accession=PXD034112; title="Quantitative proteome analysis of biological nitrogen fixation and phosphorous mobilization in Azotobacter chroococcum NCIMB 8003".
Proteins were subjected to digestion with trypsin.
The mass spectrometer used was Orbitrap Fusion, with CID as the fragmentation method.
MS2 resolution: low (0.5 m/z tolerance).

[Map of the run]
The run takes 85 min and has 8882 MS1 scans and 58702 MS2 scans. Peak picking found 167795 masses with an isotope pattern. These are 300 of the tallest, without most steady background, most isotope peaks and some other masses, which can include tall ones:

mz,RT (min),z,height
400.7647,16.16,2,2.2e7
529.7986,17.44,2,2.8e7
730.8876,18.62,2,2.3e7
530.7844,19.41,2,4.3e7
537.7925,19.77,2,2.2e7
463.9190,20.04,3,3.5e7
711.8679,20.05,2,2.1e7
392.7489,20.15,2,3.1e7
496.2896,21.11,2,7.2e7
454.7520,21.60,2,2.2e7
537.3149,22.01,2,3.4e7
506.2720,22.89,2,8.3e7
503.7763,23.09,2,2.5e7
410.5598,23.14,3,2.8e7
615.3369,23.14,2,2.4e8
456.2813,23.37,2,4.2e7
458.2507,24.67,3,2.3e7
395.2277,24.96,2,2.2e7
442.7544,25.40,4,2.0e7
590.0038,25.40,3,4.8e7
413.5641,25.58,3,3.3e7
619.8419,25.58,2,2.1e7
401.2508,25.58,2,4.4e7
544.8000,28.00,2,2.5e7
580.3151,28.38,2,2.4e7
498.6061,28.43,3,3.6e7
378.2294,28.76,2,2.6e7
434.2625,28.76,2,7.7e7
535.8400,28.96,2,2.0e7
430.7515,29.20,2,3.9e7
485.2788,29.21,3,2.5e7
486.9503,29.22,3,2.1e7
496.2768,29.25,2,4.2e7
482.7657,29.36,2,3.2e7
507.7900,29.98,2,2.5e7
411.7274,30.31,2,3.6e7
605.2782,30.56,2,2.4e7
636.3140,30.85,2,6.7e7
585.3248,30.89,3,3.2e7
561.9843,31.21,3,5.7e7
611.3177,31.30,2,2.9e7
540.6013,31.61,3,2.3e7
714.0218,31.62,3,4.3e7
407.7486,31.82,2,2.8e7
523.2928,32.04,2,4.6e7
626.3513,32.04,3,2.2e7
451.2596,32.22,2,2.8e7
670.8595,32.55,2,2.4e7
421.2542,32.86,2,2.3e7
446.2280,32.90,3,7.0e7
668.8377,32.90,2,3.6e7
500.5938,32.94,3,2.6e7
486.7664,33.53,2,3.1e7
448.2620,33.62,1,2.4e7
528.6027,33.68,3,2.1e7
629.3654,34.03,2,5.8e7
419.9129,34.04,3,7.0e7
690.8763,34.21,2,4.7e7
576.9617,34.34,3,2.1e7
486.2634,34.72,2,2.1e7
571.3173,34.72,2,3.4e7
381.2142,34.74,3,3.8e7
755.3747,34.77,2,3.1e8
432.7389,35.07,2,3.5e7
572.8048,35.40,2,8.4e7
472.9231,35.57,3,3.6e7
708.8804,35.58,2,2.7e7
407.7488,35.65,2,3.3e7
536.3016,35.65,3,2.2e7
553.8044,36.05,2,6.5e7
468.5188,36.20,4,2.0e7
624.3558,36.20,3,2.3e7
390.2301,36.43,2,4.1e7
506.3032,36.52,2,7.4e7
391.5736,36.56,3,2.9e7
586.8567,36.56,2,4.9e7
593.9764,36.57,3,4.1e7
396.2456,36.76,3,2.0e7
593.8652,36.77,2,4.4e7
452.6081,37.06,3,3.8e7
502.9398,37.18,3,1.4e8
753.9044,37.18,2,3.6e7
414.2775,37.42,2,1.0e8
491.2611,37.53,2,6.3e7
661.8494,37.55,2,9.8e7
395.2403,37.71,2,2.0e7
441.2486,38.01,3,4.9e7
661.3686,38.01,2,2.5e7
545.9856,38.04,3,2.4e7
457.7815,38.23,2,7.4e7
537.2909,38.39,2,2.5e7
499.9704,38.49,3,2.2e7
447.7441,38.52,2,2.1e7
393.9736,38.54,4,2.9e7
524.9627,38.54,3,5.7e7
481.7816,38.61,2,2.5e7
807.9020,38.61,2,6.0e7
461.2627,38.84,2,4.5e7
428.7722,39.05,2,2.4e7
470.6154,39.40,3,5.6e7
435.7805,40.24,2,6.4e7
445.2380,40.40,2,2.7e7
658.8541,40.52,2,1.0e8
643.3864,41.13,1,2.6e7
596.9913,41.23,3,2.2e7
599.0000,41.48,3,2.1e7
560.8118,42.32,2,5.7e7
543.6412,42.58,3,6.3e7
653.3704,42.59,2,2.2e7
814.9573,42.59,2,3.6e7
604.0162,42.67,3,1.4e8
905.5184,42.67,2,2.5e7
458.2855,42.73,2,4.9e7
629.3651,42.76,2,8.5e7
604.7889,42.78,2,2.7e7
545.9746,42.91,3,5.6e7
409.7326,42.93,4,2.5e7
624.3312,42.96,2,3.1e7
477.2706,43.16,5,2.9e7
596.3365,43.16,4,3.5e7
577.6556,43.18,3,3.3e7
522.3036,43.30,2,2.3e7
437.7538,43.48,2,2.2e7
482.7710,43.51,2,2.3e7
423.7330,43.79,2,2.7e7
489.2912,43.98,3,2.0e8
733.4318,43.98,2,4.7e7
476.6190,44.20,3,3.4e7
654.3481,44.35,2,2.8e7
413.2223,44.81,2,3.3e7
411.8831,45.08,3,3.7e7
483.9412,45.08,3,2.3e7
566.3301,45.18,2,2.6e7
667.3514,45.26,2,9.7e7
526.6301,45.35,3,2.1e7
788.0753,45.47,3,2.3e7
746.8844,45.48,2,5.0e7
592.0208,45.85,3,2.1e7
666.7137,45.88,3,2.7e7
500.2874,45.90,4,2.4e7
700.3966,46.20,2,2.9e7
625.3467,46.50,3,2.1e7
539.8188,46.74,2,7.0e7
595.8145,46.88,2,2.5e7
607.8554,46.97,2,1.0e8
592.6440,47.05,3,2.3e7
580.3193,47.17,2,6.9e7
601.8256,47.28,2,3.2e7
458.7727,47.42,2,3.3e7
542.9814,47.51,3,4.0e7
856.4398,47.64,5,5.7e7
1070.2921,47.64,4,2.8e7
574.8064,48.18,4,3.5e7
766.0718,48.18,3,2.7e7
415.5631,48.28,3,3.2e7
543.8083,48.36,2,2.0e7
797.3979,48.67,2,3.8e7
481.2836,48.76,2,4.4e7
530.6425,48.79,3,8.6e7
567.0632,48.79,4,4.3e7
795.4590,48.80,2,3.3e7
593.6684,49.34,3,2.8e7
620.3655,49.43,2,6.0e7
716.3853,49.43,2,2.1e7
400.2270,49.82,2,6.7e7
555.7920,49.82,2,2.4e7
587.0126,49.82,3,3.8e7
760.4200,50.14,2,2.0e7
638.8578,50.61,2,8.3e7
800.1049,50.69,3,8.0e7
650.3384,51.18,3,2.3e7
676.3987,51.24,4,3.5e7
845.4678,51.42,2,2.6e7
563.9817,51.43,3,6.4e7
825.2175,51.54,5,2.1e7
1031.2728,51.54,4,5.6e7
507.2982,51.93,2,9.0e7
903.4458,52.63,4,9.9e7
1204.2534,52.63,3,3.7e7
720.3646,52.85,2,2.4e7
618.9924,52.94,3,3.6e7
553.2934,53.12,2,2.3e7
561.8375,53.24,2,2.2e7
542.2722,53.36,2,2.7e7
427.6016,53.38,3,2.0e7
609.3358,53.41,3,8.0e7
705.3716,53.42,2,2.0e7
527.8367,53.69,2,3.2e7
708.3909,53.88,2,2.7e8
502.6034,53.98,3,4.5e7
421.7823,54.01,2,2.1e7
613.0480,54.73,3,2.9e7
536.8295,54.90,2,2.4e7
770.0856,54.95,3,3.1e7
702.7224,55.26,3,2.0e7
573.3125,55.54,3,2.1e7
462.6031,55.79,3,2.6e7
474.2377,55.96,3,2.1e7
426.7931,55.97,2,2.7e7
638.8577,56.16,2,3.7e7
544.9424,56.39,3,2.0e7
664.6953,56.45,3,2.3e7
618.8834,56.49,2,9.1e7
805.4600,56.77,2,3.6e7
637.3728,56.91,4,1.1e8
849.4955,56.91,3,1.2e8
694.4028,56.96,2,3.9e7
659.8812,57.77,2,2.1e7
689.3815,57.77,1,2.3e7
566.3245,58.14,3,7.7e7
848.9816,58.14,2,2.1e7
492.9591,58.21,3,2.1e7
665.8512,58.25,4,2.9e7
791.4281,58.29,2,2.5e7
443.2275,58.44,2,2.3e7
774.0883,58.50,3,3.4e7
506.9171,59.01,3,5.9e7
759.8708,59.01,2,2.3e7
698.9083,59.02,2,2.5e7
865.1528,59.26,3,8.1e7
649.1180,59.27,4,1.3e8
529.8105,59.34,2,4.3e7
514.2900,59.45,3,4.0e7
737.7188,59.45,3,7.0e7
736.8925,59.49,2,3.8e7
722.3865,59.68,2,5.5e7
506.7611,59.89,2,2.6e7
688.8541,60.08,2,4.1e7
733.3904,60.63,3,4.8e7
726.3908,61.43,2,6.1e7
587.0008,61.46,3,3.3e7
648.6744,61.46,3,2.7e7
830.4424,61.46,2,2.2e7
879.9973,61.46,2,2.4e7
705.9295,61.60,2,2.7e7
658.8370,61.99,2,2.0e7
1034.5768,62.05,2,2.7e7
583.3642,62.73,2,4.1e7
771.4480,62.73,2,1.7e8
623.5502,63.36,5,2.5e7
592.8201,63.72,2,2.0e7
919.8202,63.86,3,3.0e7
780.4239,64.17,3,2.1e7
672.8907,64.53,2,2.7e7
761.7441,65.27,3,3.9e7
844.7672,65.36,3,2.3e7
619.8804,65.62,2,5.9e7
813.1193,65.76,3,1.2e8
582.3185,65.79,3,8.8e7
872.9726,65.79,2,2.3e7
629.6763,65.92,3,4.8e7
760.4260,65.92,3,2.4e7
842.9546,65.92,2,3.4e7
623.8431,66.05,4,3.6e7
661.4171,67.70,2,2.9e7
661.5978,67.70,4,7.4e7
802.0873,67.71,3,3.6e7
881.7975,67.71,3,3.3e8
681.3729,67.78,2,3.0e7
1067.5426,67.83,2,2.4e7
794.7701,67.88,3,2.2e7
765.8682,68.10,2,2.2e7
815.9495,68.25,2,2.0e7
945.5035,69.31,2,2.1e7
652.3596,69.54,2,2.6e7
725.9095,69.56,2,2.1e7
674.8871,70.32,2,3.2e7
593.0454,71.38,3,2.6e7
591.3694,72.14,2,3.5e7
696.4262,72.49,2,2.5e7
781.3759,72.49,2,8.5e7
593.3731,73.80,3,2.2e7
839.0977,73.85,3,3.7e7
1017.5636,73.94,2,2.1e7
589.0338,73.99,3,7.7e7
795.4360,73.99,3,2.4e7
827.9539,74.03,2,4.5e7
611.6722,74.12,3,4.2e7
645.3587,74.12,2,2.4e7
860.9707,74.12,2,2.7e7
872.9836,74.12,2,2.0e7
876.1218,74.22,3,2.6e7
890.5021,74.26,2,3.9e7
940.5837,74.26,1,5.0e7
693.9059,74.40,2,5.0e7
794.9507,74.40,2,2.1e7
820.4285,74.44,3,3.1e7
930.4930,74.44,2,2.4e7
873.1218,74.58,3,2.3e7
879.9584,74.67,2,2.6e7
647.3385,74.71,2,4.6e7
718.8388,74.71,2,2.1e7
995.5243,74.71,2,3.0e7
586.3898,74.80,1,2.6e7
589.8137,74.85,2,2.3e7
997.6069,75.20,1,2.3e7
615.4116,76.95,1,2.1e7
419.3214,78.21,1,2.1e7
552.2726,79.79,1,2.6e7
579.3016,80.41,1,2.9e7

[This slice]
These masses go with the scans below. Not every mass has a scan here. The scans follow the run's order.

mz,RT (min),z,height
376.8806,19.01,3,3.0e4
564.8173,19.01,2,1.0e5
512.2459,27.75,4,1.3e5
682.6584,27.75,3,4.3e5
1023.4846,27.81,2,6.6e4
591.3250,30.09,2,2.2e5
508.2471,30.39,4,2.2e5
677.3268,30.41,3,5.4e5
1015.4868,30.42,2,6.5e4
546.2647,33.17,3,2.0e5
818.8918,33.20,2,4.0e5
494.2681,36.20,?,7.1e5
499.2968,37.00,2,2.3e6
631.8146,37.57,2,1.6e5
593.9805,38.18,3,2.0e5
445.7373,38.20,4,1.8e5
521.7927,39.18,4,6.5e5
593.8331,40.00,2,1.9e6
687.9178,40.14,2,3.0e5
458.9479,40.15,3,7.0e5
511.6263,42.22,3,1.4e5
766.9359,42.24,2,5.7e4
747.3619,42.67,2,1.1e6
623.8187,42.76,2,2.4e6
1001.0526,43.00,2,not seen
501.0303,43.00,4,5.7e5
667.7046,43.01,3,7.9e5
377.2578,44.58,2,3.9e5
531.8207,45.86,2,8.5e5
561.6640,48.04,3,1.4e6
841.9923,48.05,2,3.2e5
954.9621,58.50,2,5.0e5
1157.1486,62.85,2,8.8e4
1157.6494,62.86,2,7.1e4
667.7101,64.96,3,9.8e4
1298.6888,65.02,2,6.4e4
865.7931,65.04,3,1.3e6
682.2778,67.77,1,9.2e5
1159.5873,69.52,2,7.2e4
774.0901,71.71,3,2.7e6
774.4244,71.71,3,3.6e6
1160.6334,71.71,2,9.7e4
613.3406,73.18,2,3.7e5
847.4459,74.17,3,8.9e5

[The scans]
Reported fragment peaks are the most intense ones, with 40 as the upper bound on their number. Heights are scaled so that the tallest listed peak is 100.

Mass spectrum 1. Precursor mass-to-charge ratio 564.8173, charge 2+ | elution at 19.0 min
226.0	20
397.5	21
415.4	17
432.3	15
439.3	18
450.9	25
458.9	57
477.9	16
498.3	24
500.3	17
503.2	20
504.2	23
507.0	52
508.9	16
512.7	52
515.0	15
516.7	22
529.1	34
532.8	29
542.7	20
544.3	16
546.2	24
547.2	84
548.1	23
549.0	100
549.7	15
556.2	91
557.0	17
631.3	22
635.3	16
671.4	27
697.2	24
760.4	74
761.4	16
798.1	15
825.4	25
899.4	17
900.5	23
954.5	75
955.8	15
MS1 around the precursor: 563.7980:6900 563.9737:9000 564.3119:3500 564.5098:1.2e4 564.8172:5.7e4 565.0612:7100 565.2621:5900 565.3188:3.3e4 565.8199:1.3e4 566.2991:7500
Interpreted peaks:
y4	432.3
y5	503.2
y6	631.3
y7	760.4
y8++	458.9
b4	498.3
b8	825.4
b9	954.5
b9++	477.9
y8-NH3	899.4
prec-H2O++	556.2
y7 13C	761.4
Proposed peptide: VLREQAGAER
Confidence in the match: confident
Could also be: none close

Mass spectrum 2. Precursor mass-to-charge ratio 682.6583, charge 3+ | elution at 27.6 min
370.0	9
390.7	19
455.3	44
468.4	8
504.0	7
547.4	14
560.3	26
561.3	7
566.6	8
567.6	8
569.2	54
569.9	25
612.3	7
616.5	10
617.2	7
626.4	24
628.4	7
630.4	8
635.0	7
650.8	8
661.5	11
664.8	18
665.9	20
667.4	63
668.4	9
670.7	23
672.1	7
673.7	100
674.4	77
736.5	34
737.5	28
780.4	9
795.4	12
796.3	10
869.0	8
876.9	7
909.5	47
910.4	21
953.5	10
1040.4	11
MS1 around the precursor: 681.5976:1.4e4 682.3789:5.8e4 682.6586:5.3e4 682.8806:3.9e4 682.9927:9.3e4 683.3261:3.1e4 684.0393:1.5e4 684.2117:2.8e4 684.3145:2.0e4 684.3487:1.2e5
Interpreted peaks:
y5	667.4
y8	953.5
y9	1040.4
y10++	569.2
b7	780.4
b7++	390.7
b8	909.5
b8++	455.3
b9++	504.0
b10++	547.4
b12++	626.4
b16++	869.0
y10-H2O++	560.3
y6 or b15++	795.4
y5 13C	668.4
b8 13C	910.4
Proposed peptide: RGHNEADEPSGTQPLM[Oxidation]YK
Confidence in the match: confident
Could also be: none close

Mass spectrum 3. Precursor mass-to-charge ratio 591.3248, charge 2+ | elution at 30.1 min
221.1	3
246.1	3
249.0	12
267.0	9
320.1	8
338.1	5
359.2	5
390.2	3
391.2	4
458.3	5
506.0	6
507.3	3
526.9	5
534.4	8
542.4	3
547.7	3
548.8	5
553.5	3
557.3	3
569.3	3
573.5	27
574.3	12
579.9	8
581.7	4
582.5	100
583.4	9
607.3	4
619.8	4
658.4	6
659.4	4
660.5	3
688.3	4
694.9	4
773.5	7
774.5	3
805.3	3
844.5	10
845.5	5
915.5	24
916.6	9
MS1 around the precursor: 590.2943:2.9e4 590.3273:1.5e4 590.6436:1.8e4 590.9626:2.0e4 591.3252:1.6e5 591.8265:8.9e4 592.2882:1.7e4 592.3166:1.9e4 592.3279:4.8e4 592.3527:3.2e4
Interpreted peaks:
y2	246.1
y3	359.2
y4	458.3
y5	557.3
y6	658.4
y7	773.5
y8	844.5
y9	915.5
y10++	526.9
b2	267.0
b3	338.1
b2-H2O	249.0
b3-H2O	320.1
b4-H2O	391.2
b6-H2O	607.3
b8-H2O	805.3
prec-H2O++	582.5
y7 13C	774.5
y8 13C	845.5
y9 13C	916.6
Proposed peptide: EHAADTVVLAR
Confidence in the match: confident
Could also be: none close

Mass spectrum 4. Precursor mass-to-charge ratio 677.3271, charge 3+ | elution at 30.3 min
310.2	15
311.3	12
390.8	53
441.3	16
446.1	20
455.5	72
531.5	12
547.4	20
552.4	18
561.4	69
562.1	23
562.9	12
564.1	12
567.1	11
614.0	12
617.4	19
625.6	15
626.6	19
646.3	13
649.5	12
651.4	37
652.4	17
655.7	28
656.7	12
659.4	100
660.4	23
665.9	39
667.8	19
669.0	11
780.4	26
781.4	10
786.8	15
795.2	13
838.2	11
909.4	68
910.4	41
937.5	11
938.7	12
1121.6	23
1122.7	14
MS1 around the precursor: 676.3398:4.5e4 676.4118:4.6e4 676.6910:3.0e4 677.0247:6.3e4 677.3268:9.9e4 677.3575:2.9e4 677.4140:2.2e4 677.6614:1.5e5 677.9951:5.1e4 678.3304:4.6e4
Relative to scan 2, this peptide measures about 15.99 Da lighter. Shared peaks include scan 2's b7, b7++, b8, b8++, b10++ and b12++. Moved by the same mass, divided by the ion's charge: scan 2's y5 to 651.4, y10++ to 561.4.
Interpreted peaks:
y2	310.2
y3	441.3
y5	651.4
y10	1121.6
y10++	561.4
b7	780.4
b7++	390.8
b8	909.4
b8++	455.5
b10++	547.4
b12++	626.6
y10-H2O++	552.4
y8 or y17++	937.5
y5 13C	652.4
b7 13C	781.4
b8 13C	910.4
y10 13C	1122.7
Proposed peptide: RGHNEADEPSGTQPLMYK
Confidence in the match: probable
Could also be: none close

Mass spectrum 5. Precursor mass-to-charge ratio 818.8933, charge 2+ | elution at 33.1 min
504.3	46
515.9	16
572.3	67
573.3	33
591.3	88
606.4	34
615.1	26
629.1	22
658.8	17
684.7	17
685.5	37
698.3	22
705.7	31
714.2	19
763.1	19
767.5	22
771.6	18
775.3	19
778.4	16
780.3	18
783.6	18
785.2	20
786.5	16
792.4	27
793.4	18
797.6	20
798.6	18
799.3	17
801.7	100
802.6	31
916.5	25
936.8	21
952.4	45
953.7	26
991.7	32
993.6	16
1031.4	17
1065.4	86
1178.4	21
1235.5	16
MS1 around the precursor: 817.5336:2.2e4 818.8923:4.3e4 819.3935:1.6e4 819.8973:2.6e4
Interpreted peaks:
y5	606.4
y7	778.4
y9	952.4
y10	1065.4
y11	1178.4
y14++	775.3
b5	572.3
b6	685.5
b9	916.5
b10	1031.4
b5 13C	573.3
Proposed peptide: SYAHILSSGDESSQR
Confidence in the match: confident
Could also be: none close

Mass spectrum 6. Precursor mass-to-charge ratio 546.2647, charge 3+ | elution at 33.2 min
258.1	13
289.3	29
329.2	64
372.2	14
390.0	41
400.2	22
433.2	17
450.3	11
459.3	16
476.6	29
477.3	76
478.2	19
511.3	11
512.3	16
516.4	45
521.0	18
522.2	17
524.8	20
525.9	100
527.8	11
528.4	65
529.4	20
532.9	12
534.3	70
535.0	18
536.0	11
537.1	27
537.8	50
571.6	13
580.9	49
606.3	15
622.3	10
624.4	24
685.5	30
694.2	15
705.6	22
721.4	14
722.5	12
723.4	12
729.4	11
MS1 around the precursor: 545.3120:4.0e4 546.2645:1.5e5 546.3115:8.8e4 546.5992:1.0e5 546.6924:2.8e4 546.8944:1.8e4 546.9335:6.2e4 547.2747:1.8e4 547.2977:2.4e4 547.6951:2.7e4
Interpreted peaks:
y4	477.3
y5	606.3
y6	721.4
y7++	390.0
y8++	433.2
y9++	476.6
y13++	694.2
b6	685.5
b10++	516.4
b11++	580.9
b12++	624.4
y4 13C	478.2
Proposed peptide: SYAHILSSGDESSQR
Confidence in the match: confident
Could also be: none close

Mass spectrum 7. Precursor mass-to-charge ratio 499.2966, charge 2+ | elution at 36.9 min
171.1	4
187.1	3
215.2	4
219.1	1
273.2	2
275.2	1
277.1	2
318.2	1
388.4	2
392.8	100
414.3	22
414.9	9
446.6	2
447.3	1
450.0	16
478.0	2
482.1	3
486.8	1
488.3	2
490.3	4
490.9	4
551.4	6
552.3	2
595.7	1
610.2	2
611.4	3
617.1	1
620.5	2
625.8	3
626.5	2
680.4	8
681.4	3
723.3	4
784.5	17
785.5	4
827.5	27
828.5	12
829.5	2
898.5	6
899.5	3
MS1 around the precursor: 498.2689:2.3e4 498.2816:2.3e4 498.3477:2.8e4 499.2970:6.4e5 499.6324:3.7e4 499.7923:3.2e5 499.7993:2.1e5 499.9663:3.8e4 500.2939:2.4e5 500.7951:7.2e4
Interpreted peaks:
y4	551.4
y5	680.4
y6	827.5
y6++	414.3
y7	898.5
y7++	450.0
b2	171.1
b6	723.3
prec-H2O++	490.3
y4 13C	552.3
y5 13C	681.4
y6 13C	828.5
y7 13C	899.5
Proposed peptide: VAFEYLKK
Confidence in the match: confident
Could also be: none close

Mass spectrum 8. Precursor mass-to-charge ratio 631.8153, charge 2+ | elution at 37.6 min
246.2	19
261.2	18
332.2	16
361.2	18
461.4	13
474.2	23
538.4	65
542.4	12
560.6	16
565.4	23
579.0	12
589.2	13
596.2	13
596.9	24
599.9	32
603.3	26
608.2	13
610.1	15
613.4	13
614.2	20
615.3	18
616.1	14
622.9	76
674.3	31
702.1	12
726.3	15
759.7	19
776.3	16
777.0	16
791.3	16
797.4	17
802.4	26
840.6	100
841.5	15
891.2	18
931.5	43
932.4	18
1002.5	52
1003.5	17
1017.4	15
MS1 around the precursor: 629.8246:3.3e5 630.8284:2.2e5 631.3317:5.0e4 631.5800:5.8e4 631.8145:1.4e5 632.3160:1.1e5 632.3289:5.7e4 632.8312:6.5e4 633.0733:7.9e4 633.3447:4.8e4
Interpreted peaks:
y2	246.2
y3	361.2
y4	474.2
y5	603.3
y6	674.3
y7	802.4
y8	931.5
y9	1002.5
b2	261.2
b3	332.2
b4	461.4
b5	589.2
b9	1017.4
prec-H2O++	622.9
y8 13C	932.4
y9 13C	1003.5
Proposed peptide: M[Oxidation]LAEQAELDAR
Confidence in the match: confident
Could also be: none close

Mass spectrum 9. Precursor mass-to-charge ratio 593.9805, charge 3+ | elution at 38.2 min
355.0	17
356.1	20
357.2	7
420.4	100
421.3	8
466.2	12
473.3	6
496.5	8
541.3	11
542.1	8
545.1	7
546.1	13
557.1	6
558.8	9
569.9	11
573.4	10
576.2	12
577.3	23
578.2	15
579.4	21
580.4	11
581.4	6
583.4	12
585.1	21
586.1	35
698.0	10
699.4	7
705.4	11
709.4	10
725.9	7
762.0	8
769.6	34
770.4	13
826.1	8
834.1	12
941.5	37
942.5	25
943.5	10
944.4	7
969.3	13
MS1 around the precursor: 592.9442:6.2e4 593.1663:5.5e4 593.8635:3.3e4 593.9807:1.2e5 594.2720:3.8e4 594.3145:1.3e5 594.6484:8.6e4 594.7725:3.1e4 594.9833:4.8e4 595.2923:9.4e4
Interpreted peaks:
y4	579.4
y6++	420.4
y12++	769.6
y13++	834.1
b8	941.5
b8 13C	942.5
Proposed peptide: LEEIARNDPYFKER
Confidence in the match: probable
Could also be: none close

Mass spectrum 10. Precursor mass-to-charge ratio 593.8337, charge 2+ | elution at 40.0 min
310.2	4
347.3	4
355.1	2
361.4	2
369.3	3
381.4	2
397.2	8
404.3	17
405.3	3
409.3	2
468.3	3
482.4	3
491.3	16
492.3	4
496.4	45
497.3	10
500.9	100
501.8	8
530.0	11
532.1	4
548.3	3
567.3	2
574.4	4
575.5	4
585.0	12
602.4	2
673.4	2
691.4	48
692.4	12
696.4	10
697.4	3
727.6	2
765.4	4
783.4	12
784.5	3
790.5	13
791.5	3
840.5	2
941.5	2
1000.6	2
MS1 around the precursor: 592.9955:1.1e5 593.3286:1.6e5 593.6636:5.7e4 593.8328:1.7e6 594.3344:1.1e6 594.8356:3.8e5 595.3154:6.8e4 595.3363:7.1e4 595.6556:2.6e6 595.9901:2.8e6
Interpreted peaks: none made
Proposed peptide: not identified

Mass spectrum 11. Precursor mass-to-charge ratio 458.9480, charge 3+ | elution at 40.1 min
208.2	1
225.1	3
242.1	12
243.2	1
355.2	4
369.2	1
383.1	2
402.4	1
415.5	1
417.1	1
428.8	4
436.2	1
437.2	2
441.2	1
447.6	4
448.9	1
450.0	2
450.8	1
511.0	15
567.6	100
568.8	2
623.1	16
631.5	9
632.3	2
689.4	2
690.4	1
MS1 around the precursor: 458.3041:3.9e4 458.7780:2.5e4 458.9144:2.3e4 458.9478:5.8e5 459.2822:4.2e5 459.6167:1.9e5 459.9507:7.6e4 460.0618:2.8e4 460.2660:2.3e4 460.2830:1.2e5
Interpreted peaks:
y10++	511.0
y11++	567.6
y12++	631.5
b2	242.1
b3	355.2
y12-NH3++	623.1
b2-NH3	225.1
Proposed peptide: LQLVGVGYKAQAK
Confidence in the match: confident
Could also be: none close

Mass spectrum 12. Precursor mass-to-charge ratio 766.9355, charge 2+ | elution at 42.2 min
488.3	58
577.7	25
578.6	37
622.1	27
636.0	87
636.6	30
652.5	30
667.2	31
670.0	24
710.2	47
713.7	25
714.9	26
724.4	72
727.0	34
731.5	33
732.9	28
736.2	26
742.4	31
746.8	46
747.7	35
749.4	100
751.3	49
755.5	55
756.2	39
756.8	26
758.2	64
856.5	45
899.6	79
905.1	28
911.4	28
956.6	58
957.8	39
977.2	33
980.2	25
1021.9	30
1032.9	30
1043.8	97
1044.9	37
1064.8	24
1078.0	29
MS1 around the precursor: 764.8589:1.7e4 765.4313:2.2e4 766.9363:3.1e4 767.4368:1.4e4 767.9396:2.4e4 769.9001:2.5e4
Interpreted peaks:
y4	488.3
y8	899.6
y9	956.6
y10	1043.8
y12++	636.0
y6 or b7	731.5
prec-H2O++	758.2
y9 13C	957.8
y10 13C	1044.9
Proposed peptide: YVVQSGPAKDLSLR
Confidence in the match: probable
Could also be: none close

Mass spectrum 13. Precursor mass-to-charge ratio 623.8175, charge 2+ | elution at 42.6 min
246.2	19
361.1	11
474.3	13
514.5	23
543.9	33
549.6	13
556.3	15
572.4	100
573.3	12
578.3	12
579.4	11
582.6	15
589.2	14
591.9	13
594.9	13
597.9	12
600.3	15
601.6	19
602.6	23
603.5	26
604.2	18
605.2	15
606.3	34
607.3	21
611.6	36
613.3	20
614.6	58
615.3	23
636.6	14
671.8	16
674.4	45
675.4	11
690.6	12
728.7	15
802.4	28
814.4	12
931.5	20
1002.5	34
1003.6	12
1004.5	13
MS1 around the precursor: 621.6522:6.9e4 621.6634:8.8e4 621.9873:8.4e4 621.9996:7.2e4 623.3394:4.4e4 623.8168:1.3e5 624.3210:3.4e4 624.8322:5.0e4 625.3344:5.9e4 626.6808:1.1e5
Against scan 8, the neutral mass is about 16.00 Da lighter. Shared peaks include scan 8's y2, y3, y4, y5, y6, y7, y8 and y9.
Interpreted peaks:
y2	246.2
y3	361.1
y4	474.3
y5	603.5
y6	674.4
y7	802.4
y8	931.5
y9	1002.5
b5-NH3	556.3
prec-H2O++	614.6
y6 13C	675.4
y9 13C	1003.6
Proposed peptide: MLAEQAELDAR
Confidence in the match: confident
Could also be: none close

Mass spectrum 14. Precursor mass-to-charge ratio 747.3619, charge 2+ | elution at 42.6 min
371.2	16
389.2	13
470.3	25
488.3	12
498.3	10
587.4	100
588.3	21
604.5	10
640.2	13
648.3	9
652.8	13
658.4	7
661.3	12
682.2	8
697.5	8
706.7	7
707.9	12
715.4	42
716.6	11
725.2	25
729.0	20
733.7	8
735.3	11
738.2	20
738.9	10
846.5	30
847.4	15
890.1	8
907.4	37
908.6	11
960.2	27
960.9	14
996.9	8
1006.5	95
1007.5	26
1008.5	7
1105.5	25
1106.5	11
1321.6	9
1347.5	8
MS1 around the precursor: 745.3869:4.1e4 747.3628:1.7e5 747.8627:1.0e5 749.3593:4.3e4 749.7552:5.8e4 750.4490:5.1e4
Interpreted peaks:
y5	587.4
y6	715.4
y7	846.5
y8	1006.5
y11	1321.6
y11++	661.3
b5	488.3
b6	648.3
b8	907.4
b12	1347.5
y6-H2O	697.5
b4-H2O	371.2
b5-H2O	470.3
b4 or y3	389.2
b10 or y9	1105.5
y5 13C	588.3
y7 13C	847.4
y8 13C	1007.5
Proposed peptide: TASEVC[Carbamidomethyl]MQPTE[Methyl]VK
Confidence in the match: likely
Could also be: none close

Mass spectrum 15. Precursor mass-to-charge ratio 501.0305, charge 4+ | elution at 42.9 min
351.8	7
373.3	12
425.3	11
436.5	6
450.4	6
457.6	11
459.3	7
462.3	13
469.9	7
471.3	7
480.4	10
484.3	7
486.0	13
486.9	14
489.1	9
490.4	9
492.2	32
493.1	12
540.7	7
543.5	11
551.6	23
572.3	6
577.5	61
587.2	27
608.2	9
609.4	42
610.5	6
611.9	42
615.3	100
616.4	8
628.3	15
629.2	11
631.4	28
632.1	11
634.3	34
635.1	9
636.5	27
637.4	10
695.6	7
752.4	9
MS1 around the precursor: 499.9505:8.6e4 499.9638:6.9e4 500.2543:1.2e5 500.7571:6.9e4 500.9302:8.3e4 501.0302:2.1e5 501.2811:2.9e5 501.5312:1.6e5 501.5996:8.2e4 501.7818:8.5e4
Interpreted peaks:
y7++	373.3
y9++	486.9
y10++	551.6
y11++	608.2
y12++	636.5
y17+++	615.3
y18+++	634.3
b5	489.1
b11++	572.3
b5-H2O	471.3
Proposed peptide: TGNTDKLGLENIGLKANSR
Confidence in the match: confident
Could also be: none close

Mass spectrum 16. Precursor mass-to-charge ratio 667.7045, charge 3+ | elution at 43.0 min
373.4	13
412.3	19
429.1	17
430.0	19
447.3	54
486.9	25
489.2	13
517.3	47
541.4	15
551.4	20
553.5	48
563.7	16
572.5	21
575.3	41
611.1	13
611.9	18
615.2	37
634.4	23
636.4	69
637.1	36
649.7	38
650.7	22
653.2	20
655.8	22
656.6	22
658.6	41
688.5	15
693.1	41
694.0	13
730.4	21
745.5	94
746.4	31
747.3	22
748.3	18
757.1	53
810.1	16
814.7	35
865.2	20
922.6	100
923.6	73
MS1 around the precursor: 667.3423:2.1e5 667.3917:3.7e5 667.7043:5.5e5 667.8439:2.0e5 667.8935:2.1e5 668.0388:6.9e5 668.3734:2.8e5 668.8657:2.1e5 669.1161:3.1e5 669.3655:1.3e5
The same neutral mass as scan 15, at another charge and at about the same time. Recurring here: that scan's b5, b11++, y7++, y9++, y10++, y12++ and y17+++.
Interpreted peaks:
y4	447.3
y5	575.3
y6	688.5
y7	745.5
y7++	373.4
y8++	430.0
y9++	486.9
y10++	551.4
y12++	636.4
y13++	693.1
y14++	757.1
y15++	814.7
y16++	865.2
y17+++	615.2
b5	489.2
b7	730.4
b11++	572.5
y7 13C	746.4
Proposed peptide: TGNTDKLGLENIGLKANSR
Confidence in the match: confident
Could also be: none close

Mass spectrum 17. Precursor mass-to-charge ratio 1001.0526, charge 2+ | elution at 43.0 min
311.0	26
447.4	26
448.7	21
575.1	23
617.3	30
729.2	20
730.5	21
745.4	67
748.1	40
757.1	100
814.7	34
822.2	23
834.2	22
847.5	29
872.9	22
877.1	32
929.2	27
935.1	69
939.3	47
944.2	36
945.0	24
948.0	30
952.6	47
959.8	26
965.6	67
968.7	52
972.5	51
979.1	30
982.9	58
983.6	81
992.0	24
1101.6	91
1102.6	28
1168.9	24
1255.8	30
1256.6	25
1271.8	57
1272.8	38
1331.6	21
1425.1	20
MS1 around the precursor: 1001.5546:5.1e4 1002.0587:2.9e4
Same neutral mass as scan 16, at another charge and at about the same time. The peaks in common include that scan's b7, y4, y5, y7, y14++ and y15++.
Interpreted peaks:
y4	447.4
y5	575.1
y7	745.4
y9	972.5
y10	1101.6
y12	1271.8
y14++	757.1
y15++	814.7
b6	617.3
b7	730.5
b12	1256.6
prec-H2O++	992.0
y10 13C	1102.6
y12 13C	1272.8
Proposed peptide: TGNTDKLGLENIGLKANSR
Confidence in the match: confident
Could also be: none close

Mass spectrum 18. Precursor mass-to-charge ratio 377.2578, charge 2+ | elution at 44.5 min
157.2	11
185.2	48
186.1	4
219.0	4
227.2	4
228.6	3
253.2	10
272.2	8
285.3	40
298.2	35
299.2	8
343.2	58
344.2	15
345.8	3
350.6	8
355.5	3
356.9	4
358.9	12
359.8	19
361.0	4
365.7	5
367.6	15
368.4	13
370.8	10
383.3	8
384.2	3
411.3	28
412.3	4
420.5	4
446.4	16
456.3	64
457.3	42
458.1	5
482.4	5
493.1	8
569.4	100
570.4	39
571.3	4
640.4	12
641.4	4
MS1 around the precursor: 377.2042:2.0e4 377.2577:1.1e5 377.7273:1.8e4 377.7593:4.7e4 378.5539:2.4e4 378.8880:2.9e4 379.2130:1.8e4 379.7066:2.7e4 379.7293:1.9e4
Interpreted peaks:
y2	272.2
y3	343.2
y4	456.3
y5	569.4
y5++	285.3
y6	640.4
b2	185.2
b3	298.2
b4	411.3
b5	482.4
a4	383.3
a2 or y1-H2O	157.2
b4 13C	412.3
y5 13C	570.4
y6 13C	641.4
Proposed peptide: IALLAPR
Confidence in the match: possible
Could also be: IALIAPR - unlikely
Mass alone cannot separate the I and L versions.

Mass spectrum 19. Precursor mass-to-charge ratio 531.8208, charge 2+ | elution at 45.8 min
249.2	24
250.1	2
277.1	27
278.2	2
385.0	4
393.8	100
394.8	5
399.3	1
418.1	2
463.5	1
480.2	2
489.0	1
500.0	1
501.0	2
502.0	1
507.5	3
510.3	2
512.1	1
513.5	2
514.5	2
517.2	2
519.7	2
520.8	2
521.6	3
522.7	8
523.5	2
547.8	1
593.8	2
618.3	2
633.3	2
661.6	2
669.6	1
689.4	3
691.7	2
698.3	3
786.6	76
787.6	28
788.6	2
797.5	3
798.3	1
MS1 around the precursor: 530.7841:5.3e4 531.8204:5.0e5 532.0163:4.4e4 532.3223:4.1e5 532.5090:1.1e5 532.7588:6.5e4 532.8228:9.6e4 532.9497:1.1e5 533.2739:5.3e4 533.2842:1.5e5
Interpreted peaks:
y6	618.3
y7	689.4
y8	786.6
y8++	393.8
b2	277.1
a2	249.2
prec-H2O++	522.7
y8 13C	787.6
Proposed peptide: LYPATLAVSK
Confidence in the match: probable
Could also be: none close

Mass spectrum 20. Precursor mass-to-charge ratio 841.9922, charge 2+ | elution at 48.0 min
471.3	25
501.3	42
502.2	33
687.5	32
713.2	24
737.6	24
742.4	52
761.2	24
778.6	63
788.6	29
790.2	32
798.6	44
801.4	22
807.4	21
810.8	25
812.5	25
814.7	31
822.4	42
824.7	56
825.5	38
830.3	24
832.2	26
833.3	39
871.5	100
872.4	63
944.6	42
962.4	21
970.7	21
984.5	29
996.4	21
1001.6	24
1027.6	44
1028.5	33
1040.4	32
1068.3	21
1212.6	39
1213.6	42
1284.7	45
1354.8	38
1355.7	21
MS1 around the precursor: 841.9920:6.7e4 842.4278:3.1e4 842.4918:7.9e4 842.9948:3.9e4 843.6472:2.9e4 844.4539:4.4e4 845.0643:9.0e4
Interpreted peaks:
y4	501.3
y6	687.5
y8	871.5
y9	970.7
y10	1027.6
y12	1212.6
y14	1354.8
y15++	742.4
y16++	798.6
b5	471.3
b8	713.2
b9	812.5
b11	996.4
prec-H2O++	833.3
y8 13C	872.4
y10 13C	1028.5
y14 13C	1355.7
Proposed peptide: SLKAAGQGVALADNVIR
Confidence in the match: confident
Could also be: none close

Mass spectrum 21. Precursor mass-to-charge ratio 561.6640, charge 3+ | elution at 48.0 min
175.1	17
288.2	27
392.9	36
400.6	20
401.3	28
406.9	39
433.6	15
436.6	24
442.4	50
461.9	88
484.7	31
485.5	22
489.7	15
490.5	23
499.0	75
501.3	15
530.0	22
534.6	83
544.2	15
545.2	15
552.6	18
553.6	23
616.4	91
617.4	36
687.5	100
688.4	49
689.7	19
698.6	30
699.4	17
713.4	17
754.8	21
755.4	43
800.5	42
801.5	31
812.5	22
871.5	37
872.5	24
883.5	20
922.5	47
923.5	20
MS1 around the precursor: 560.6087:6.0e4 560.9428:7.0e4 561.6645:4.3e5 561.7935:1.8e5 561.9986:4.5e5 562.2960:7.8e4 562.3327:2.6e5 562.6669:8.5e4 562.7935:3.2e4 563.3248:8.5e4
Same neutral mass as scan 20, at another charge and at about the same time. Shared peaks include scan 20's b8, b9, y4, y6 and y8.
Interpreted peaks:
y1	175.1
y2	288.2
y4	501.3
y5	616.4
y6	687.5
y7	800.5
y8	871.5
y8++	436.6
b8	713.4
b9	812.5
b9++	406.9
b10	883.5
b10++	442.4
b11++	499.0
b12++	534.6
b15++	698.6
b16++	754.8
y5 13C	617.4
y6 13C	688.4
y8 13C	872.5
Proposed peptide: SLKAAGQGVALADNVIR
Confidence in the match: confident
Could also be: none close

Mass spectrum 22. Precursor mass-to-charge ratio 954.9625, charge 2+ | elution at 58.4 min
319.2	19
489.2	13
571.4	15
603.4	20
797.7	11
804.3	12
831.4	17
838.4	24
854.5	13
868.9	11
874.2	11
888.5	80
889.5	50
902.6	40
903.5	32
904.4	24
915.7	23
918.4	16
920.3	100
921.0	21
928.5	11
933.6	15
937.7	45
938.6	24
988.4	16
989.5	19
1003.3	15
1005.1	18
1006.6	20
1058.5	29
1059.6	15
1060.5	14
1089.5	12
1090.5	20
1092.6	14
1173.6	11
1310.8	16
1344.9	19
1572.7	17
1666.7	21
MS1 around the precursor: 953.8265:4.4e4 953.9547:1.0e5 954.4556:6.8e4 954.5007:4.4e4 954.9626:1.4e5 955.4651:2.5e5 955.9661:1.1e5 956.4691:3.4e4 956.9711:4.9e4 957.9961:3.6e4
Interpreted peaks:
y3	319.2
y5	489.2
y6	603.4
y8	831.4
y9	888.5
y11	1058.5
y12	1173.6
y14	1344.9
y17++	838.4
y18-H2O++	902.6
b10-H2O	1003.3
b16-H2O	1572.7
y9 13C	889.5
y11 13C	1059.6
Proposed peptide: SFNDTNGDGIGDLNGITAK
Confidence in the match: confident
Could also be: none close

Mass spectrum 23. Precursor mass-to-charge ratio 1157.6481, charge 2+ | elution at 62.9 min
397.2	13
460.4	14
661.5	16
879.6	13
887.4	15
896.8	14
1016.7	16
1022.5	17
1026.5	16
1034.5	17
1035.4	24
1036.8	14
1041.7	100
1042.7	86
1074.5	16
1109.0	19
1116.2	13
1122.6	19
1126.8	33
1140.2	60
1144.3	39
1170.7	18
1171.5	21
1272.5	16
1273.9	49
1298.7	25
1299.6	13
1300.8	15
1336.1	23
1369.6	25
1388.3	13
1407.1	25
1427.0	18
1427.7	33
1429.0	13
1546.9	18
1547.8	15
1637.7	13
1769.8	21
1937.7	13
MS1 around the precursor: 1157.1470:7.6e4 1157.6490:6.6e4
Interpreted peaks:
y7	661.5
y11	1041.7
y12	1170.7
y13	1298.7
y14	1427.0
y20++	1034.5
b8	887.4
b11	1272.5
b12	1369.6
b10-NH3	1126.8
y13 13C	1299.6
Proposed peptide: FVGQLDNLKQEPVLAGAITGSR selected as M+1
Confidence in the match: possible
Could also be: FVGQLDN[Deamidated]LKQEPVLAGAITGSR - unlikely; FVGQLDNLKQ[Deamidated]EPVLAGAITGSR - unlikely
Either deamidation, or the instrument picked a heavier isotope.

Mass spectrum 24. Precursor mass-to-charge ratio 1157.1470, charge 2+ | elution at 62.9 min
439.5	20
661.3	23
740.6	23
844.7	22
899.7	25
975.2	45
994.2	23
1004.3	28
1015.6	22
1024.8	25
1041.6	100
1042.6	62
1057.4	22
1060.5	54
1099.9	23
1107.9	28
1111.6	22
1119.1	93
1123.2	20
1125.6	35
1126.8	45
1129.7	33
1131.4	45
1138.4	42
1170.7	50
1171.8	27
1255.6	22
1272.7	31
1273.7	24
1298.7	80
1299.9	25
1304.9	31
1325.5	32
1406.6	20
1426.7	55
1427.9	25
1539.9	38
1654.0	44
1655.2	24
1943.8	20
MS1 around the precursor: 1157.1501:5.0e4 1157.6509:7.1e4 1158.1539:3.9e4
Interpreted peaks:
y7	661.3
y11	1041.6
y12	1170.7
y13	1298.7
y14	1426.7
y15	1539.9
y16	1654.0
b9	1015.6
b11	1272.7
b10-H2O	1125.6
b11-NH3	1255.6
y11 13C	1042.6
y12 13C	1171.8
b11 13C	1273.7
y13 13C	1299.9
Proposed peptide: FVGQLDNLKQEPVLAGAITGSR
Confidence in the match: probable
Could also be: none close

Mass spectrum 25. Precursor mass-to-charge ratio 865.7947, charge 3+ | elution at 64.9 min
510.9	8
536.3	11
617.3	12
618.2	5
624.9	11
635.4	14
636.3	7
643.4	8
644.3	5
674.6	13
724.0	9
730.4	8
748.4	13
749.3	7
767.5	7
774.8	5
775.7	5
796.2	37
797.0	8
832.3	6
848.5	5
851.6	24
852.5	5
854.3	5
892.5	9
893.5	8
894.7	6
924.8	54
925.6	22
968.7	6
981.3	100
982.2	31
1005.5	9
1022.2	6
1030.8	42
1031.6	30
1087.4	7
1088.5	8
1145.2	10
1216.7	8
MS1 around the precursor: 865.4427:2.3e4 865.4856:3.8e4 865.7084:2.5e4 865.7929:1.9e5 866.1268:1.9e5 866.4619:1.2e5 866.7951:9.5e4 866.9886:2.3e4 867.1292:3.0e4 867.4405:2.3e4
Interpreted peaks:
y7	892.5
y8++	510.9
y12++	724.0
y13++	767.5
y14++	796.2
y16++	924.8
y17++	981.3
y18++	1030.8
y19++	1087.4
b5	536.3
b6	635.4
b7	748.4
b9	1005.5
b6-H2O	617.3
b12++ or y10++	624.9
y11++ or b13++	674.6
b6-H2O 13C	618.2
b6 13C	636.3
b7 13C	749.3
Proposed peptide: GSYDLVLEQGSVVEVKPQYDITR
Confidence in the match: confident
Could also be: none close

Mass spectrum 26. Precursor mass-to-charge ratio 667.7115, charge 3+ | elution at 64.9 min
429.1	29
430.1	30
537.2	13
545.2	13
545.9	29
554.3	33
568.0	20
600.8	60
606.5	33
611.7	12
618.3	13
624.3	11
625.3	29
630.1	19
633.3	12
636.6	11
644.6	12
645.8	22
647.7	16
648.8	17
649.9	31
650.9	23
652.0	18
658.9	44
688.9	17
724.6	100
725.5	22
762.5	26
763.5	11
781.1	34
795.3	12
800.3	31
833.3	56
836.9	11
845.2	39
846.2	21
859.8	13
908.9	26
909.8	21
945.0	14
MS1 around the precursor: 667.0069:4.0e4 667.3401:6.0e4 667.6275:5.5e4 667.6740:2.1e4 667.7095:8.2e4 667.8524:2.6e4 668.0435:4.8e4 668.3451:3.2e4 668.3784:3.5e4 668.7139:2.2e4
Interpreted peaks:
y9++	568.0
y11++	688.9
y12++	724.6
y13++	781.1
y14++	845.2
y15++	908.9
y15+++	606.5
y16++	945.0
b5	554.3
b6	625.3
Proposed peptide: LAQQIAELFQLRQSEAR
Confidence in the match: confident
Could also be: none close

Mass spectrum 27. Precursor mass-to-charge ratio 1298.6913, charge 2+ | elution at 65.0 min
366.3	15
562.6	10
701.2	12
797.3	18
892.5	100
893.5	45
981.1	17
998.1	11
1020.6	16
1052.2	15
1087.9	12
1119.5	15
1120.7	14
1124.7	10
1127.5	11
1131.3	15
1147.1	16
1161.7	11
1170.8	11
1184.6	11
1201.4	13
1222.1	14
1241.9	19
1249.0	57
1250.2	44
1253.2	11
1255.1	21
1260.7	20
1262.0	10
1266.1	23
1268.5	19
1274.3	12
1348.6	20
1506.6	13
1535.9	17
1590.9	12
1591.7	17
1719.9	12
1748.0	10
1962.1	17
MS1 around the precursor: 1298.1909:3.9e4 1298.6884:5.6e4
Interpreted peaks:
y7	892.5
y8	1020.6
y9	1119.5
y10	1249.0
y14	1590.9
y17++	981.1
y22-H2O++	1260.7
y7 13C	893.5
Proposed peptide: GSYDLVLEQGSVVEVKPQYDITR selected as M+1
Confidence in the match: possible
Could also be: GSYDLVLEQ[Deamidated]GSVVEVKPQYDITR - possible
Either deamidation, or the instrument picked a heavier isotope.

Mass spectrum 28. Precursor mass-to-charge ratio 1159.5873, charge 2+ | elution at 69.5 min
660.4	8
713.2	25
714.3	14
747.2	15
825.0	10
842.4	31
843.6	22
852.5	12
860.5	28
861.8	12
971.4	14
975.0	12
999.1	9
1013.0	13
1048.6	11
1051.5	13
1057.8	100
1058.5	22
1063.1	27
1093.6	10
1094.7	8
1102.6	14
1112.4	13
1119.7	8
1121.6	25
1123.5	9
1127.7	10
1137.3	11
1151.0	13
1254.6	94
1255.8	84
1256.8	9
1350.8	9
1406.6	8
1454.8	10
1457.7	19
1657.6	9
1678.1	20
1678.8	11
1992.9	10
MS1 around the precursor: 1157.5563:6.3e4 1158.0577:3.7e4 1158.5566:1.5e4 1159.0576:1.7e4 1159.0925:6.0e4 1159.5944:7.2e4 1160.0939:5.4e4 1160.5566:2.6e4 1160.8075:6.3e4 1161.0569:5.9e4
Interpreted peaks: none made
Proposed peptide: unassigned

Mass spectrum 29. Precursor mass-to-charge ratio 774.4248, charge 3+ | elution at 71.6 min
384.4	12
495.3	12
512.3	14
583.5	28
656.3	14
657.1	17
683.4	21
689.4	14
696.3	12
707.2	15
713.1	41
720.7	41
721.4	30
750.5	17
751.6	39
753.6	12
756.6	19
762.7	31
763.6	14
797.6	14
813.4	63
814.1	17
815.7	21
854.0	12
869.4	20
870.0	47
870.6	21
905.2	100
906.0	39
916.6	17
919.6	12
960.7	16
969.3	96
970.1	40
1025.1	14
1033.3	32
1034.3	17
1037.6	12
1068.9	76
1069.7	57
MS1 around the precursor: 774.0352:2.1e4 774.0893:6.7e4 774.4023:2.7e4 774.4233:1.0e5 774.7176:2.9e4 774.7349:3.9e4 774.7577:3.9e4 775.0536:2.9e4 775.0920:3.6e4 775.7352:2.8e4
Interpreted peaks:
y13++	656.3
y14++	720.7
y16++	813.4
y17++	869.4
y18++	905.2
y19++	969.3
y20++	1033.3
y21++	1068.9
y21+++	713.1
b5	512.3
b6	583.5
b7	696.3
b5-NH3	495.3
b4 or b8++	384.4
y22+++ or b8-NH3	750.5
Proposed peptide: ALAQQALALESAGAVRDLVGETH selected as M+1
Confidence in the match: likely
Could also be: YGMC[Carbamidomethyl]AIALLENVNGAVKVSRR - unlikely
More than one peptide fits the precursor and some of the fragments.

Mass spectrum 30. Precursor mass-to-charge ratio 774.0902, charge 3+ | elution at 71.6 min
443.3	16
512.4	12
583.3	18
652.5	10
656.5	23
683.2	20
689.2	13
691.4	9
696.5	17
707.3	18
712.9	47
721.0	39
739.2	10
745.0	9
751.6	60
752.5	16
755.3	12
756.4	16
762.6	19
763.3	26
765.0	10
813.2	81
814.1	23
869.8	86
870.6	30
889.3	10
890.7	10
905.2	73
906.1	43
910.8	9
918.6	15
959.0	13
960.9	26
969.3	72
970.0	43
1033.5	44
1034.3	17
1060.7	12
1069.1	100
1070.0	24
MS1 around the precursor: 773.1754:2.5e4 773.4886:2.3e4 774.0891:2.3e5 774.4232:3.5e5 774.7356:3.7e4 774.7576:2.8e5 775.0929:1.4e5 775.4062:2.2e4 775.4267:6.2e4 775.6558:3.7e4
Interpreted peaks:
y4	443.3
y13++	656.5
y14++	721.0
y16++	813.2
y17++	869.8
y18++	905.2
y19++	969.3
y20++	1033.5
y21+++	712.9
b5	512.4
b6	583.3
b7	696.5
b20-H2O++	959.0
y20+++ or b15-H2O++	689.2
Proposed peptide: ALAQQALALESAGAVRDLVGETH
Confidence in the match: probable
Could also be: none close

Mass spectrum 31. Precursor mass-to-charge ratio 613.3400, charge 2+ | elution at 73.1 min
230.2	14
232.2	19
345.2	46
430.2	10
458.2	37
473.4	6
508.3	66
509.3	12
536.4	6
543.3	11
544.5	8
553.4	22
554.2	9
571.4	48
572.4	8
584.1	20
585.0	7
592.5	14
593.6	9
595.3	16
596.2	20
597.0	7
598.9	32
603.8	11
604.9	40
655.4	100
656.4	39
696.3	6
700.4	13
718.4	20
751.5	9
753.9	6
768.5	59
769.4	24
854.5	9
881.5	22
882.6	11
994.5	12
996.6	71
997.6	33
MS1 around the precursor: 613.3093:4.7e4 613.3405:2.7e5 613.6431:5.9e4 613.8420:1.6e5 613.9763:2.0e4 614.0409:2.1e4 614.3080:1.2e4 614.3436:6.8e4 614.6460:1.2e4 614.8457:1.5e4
Interpreted peaks:
y2	232.2
y4	508.3
y5	655.4
y6	768.5
y8	996.6
b2	230.2
b4	458.2
b5	571.4
b6	718.4
b8	994.5
y6-NH3	751.5
b5-H2O	553.4
b6-H2O	700.4
a4	430.2
b3 or y3	345.2
y7 or b7	881.5
y4 13C	509.3
b5-H2O 13C	554.2
b5 13C	572.4
y5 13C	656.4
y6 13C	769.4
y8 13C	997.6
Proposed peptide: TQDLLFYLGR
Confidence in the match: confident
Could also be: none close

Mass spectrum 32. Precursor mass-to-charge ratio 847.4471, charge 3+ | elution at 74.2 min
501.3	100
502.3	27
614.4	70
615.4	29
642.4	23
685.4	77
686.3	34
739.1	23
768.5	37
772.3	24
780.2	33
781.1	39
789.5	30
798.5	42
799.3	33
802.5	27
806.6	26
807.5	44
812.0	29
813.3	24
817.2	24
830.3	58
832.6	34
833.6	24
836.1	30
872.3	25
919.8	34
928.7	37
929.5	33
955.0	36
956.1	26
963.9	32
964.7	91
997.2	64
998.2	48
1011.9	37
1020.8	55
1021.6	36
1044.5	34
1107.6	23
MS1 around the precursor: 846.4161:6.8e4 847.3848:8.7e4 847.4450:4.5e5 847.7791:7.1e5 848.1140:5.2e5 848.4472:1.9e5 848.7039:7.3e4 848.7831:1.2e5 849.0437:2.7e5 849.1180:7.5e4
Interpreted peaks:
y5	501.3
y6	614.4
y7	685.4
y8	798.5
y9	929.5
y10	1044.5
y19++	997.2
b15++	806.6
b16++	872.3
b17++	928.7
b18++	963.9
b19++	1020.8
y5 13C	502.3
y6 13C	615.4
y7 13C	686.3
Proposed peptide: IAYSIPREGAGSFFDMLAIPADAK
Confidence in the match: probable
Could also be: none close

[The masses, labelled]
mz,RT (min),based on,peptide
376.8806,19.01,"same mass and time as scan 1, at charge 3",VLREQAGAER
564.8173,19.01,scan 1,VLREQAGAER
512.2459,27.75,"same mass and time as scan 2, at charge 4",RGHNEADEPSGTQPLM[Oxidation]YK
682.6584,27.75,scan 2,RGHNEADEPSGTQPLM[Oxidation]YK
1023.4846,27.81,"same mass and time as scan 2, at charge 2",RGHNEADEPSGTQPLM[Oxidation]YK
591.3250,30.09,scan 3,EHAADTVVLAR
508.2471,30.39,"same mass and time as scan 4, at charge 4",RGHNEADEPSGTQPLMYK
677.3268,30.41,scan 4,RGHNEADEPSGTQPLMYK
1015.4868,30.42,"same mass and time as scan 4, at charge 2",RGHNEADEPSGTQPLMYK
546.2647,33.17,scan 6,SYAHILSSGDESSQR
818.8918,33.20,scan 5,SYAHILSSGDESSQR
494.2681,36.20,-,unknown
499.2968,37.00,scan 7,VAFEYLKK
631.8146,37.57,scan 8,M[Oxidation]LAEQAELDAR
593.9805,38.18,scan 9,LEEIARNDPYFKER
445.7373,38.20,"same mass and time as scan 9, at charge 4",LEEIARNDPYFKER
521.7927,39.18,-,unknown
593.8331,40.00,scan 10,unknown
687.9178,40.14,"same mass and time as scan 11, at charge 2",LQLVGVGYKAQAK
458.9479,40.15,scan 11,LQLVGVGYKAQAK
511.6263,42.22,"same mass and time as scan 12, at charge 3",YVVQSGPAKDLSLR
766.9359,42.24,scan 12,YVVQSGPAKDLSLR
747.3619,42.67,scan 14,TASEVC[Carbamidomethyl]MQPTE[Methyl]VK (uncertain)
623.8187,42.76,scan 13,MLAEQAELDAR
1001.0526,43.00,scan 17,TGNTDKLGLENIGLKANSR
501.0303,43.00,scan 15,TGNTDKLGLENIGLKANSR
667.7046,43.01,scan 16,TGNTDKLGLENIGLKANSR
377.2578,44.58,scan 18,IALLAPR (I or L uncertain)
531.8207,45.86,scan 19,LYPATLAVSK
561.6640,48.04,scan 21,SLKAAGQGVALADNVIR
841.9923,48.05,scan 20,SLKAAGQGVALADNVIR
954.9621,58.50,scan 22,SFNDTNGDGIGDLNGITAK
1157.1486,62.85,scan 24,FVGQLDNLKQEPVLAGAITGSR
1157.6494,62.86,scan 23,FVGQLDNLKQEPVLAGAITGSR selected as M+1 (uncertain)
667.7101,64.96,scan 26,LAQQIAELFQLRQSEAR
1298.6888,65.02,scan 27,GSYDLVLEQGSVVEVKPQYDITR selected as M+1 (uncertain)
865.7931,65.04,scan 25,GSYDLVLEQGSVVEVKPQYDITR
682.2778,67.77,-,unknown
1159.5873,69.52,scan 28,unknown
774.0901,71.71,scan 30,ALAQQALALESAGAVRDLVGETH
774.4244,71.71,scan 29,ALAQQALALESAGAVRDLVGETH selected as M+1 (uncertain)
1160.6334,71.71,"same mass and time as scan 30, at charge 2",ALAQQALALESAGAVRDLVGETH
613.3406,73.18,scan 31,TQDLLFYLGR
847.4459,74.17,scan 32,IAYSIPREGAGSFFDMLAIPADAK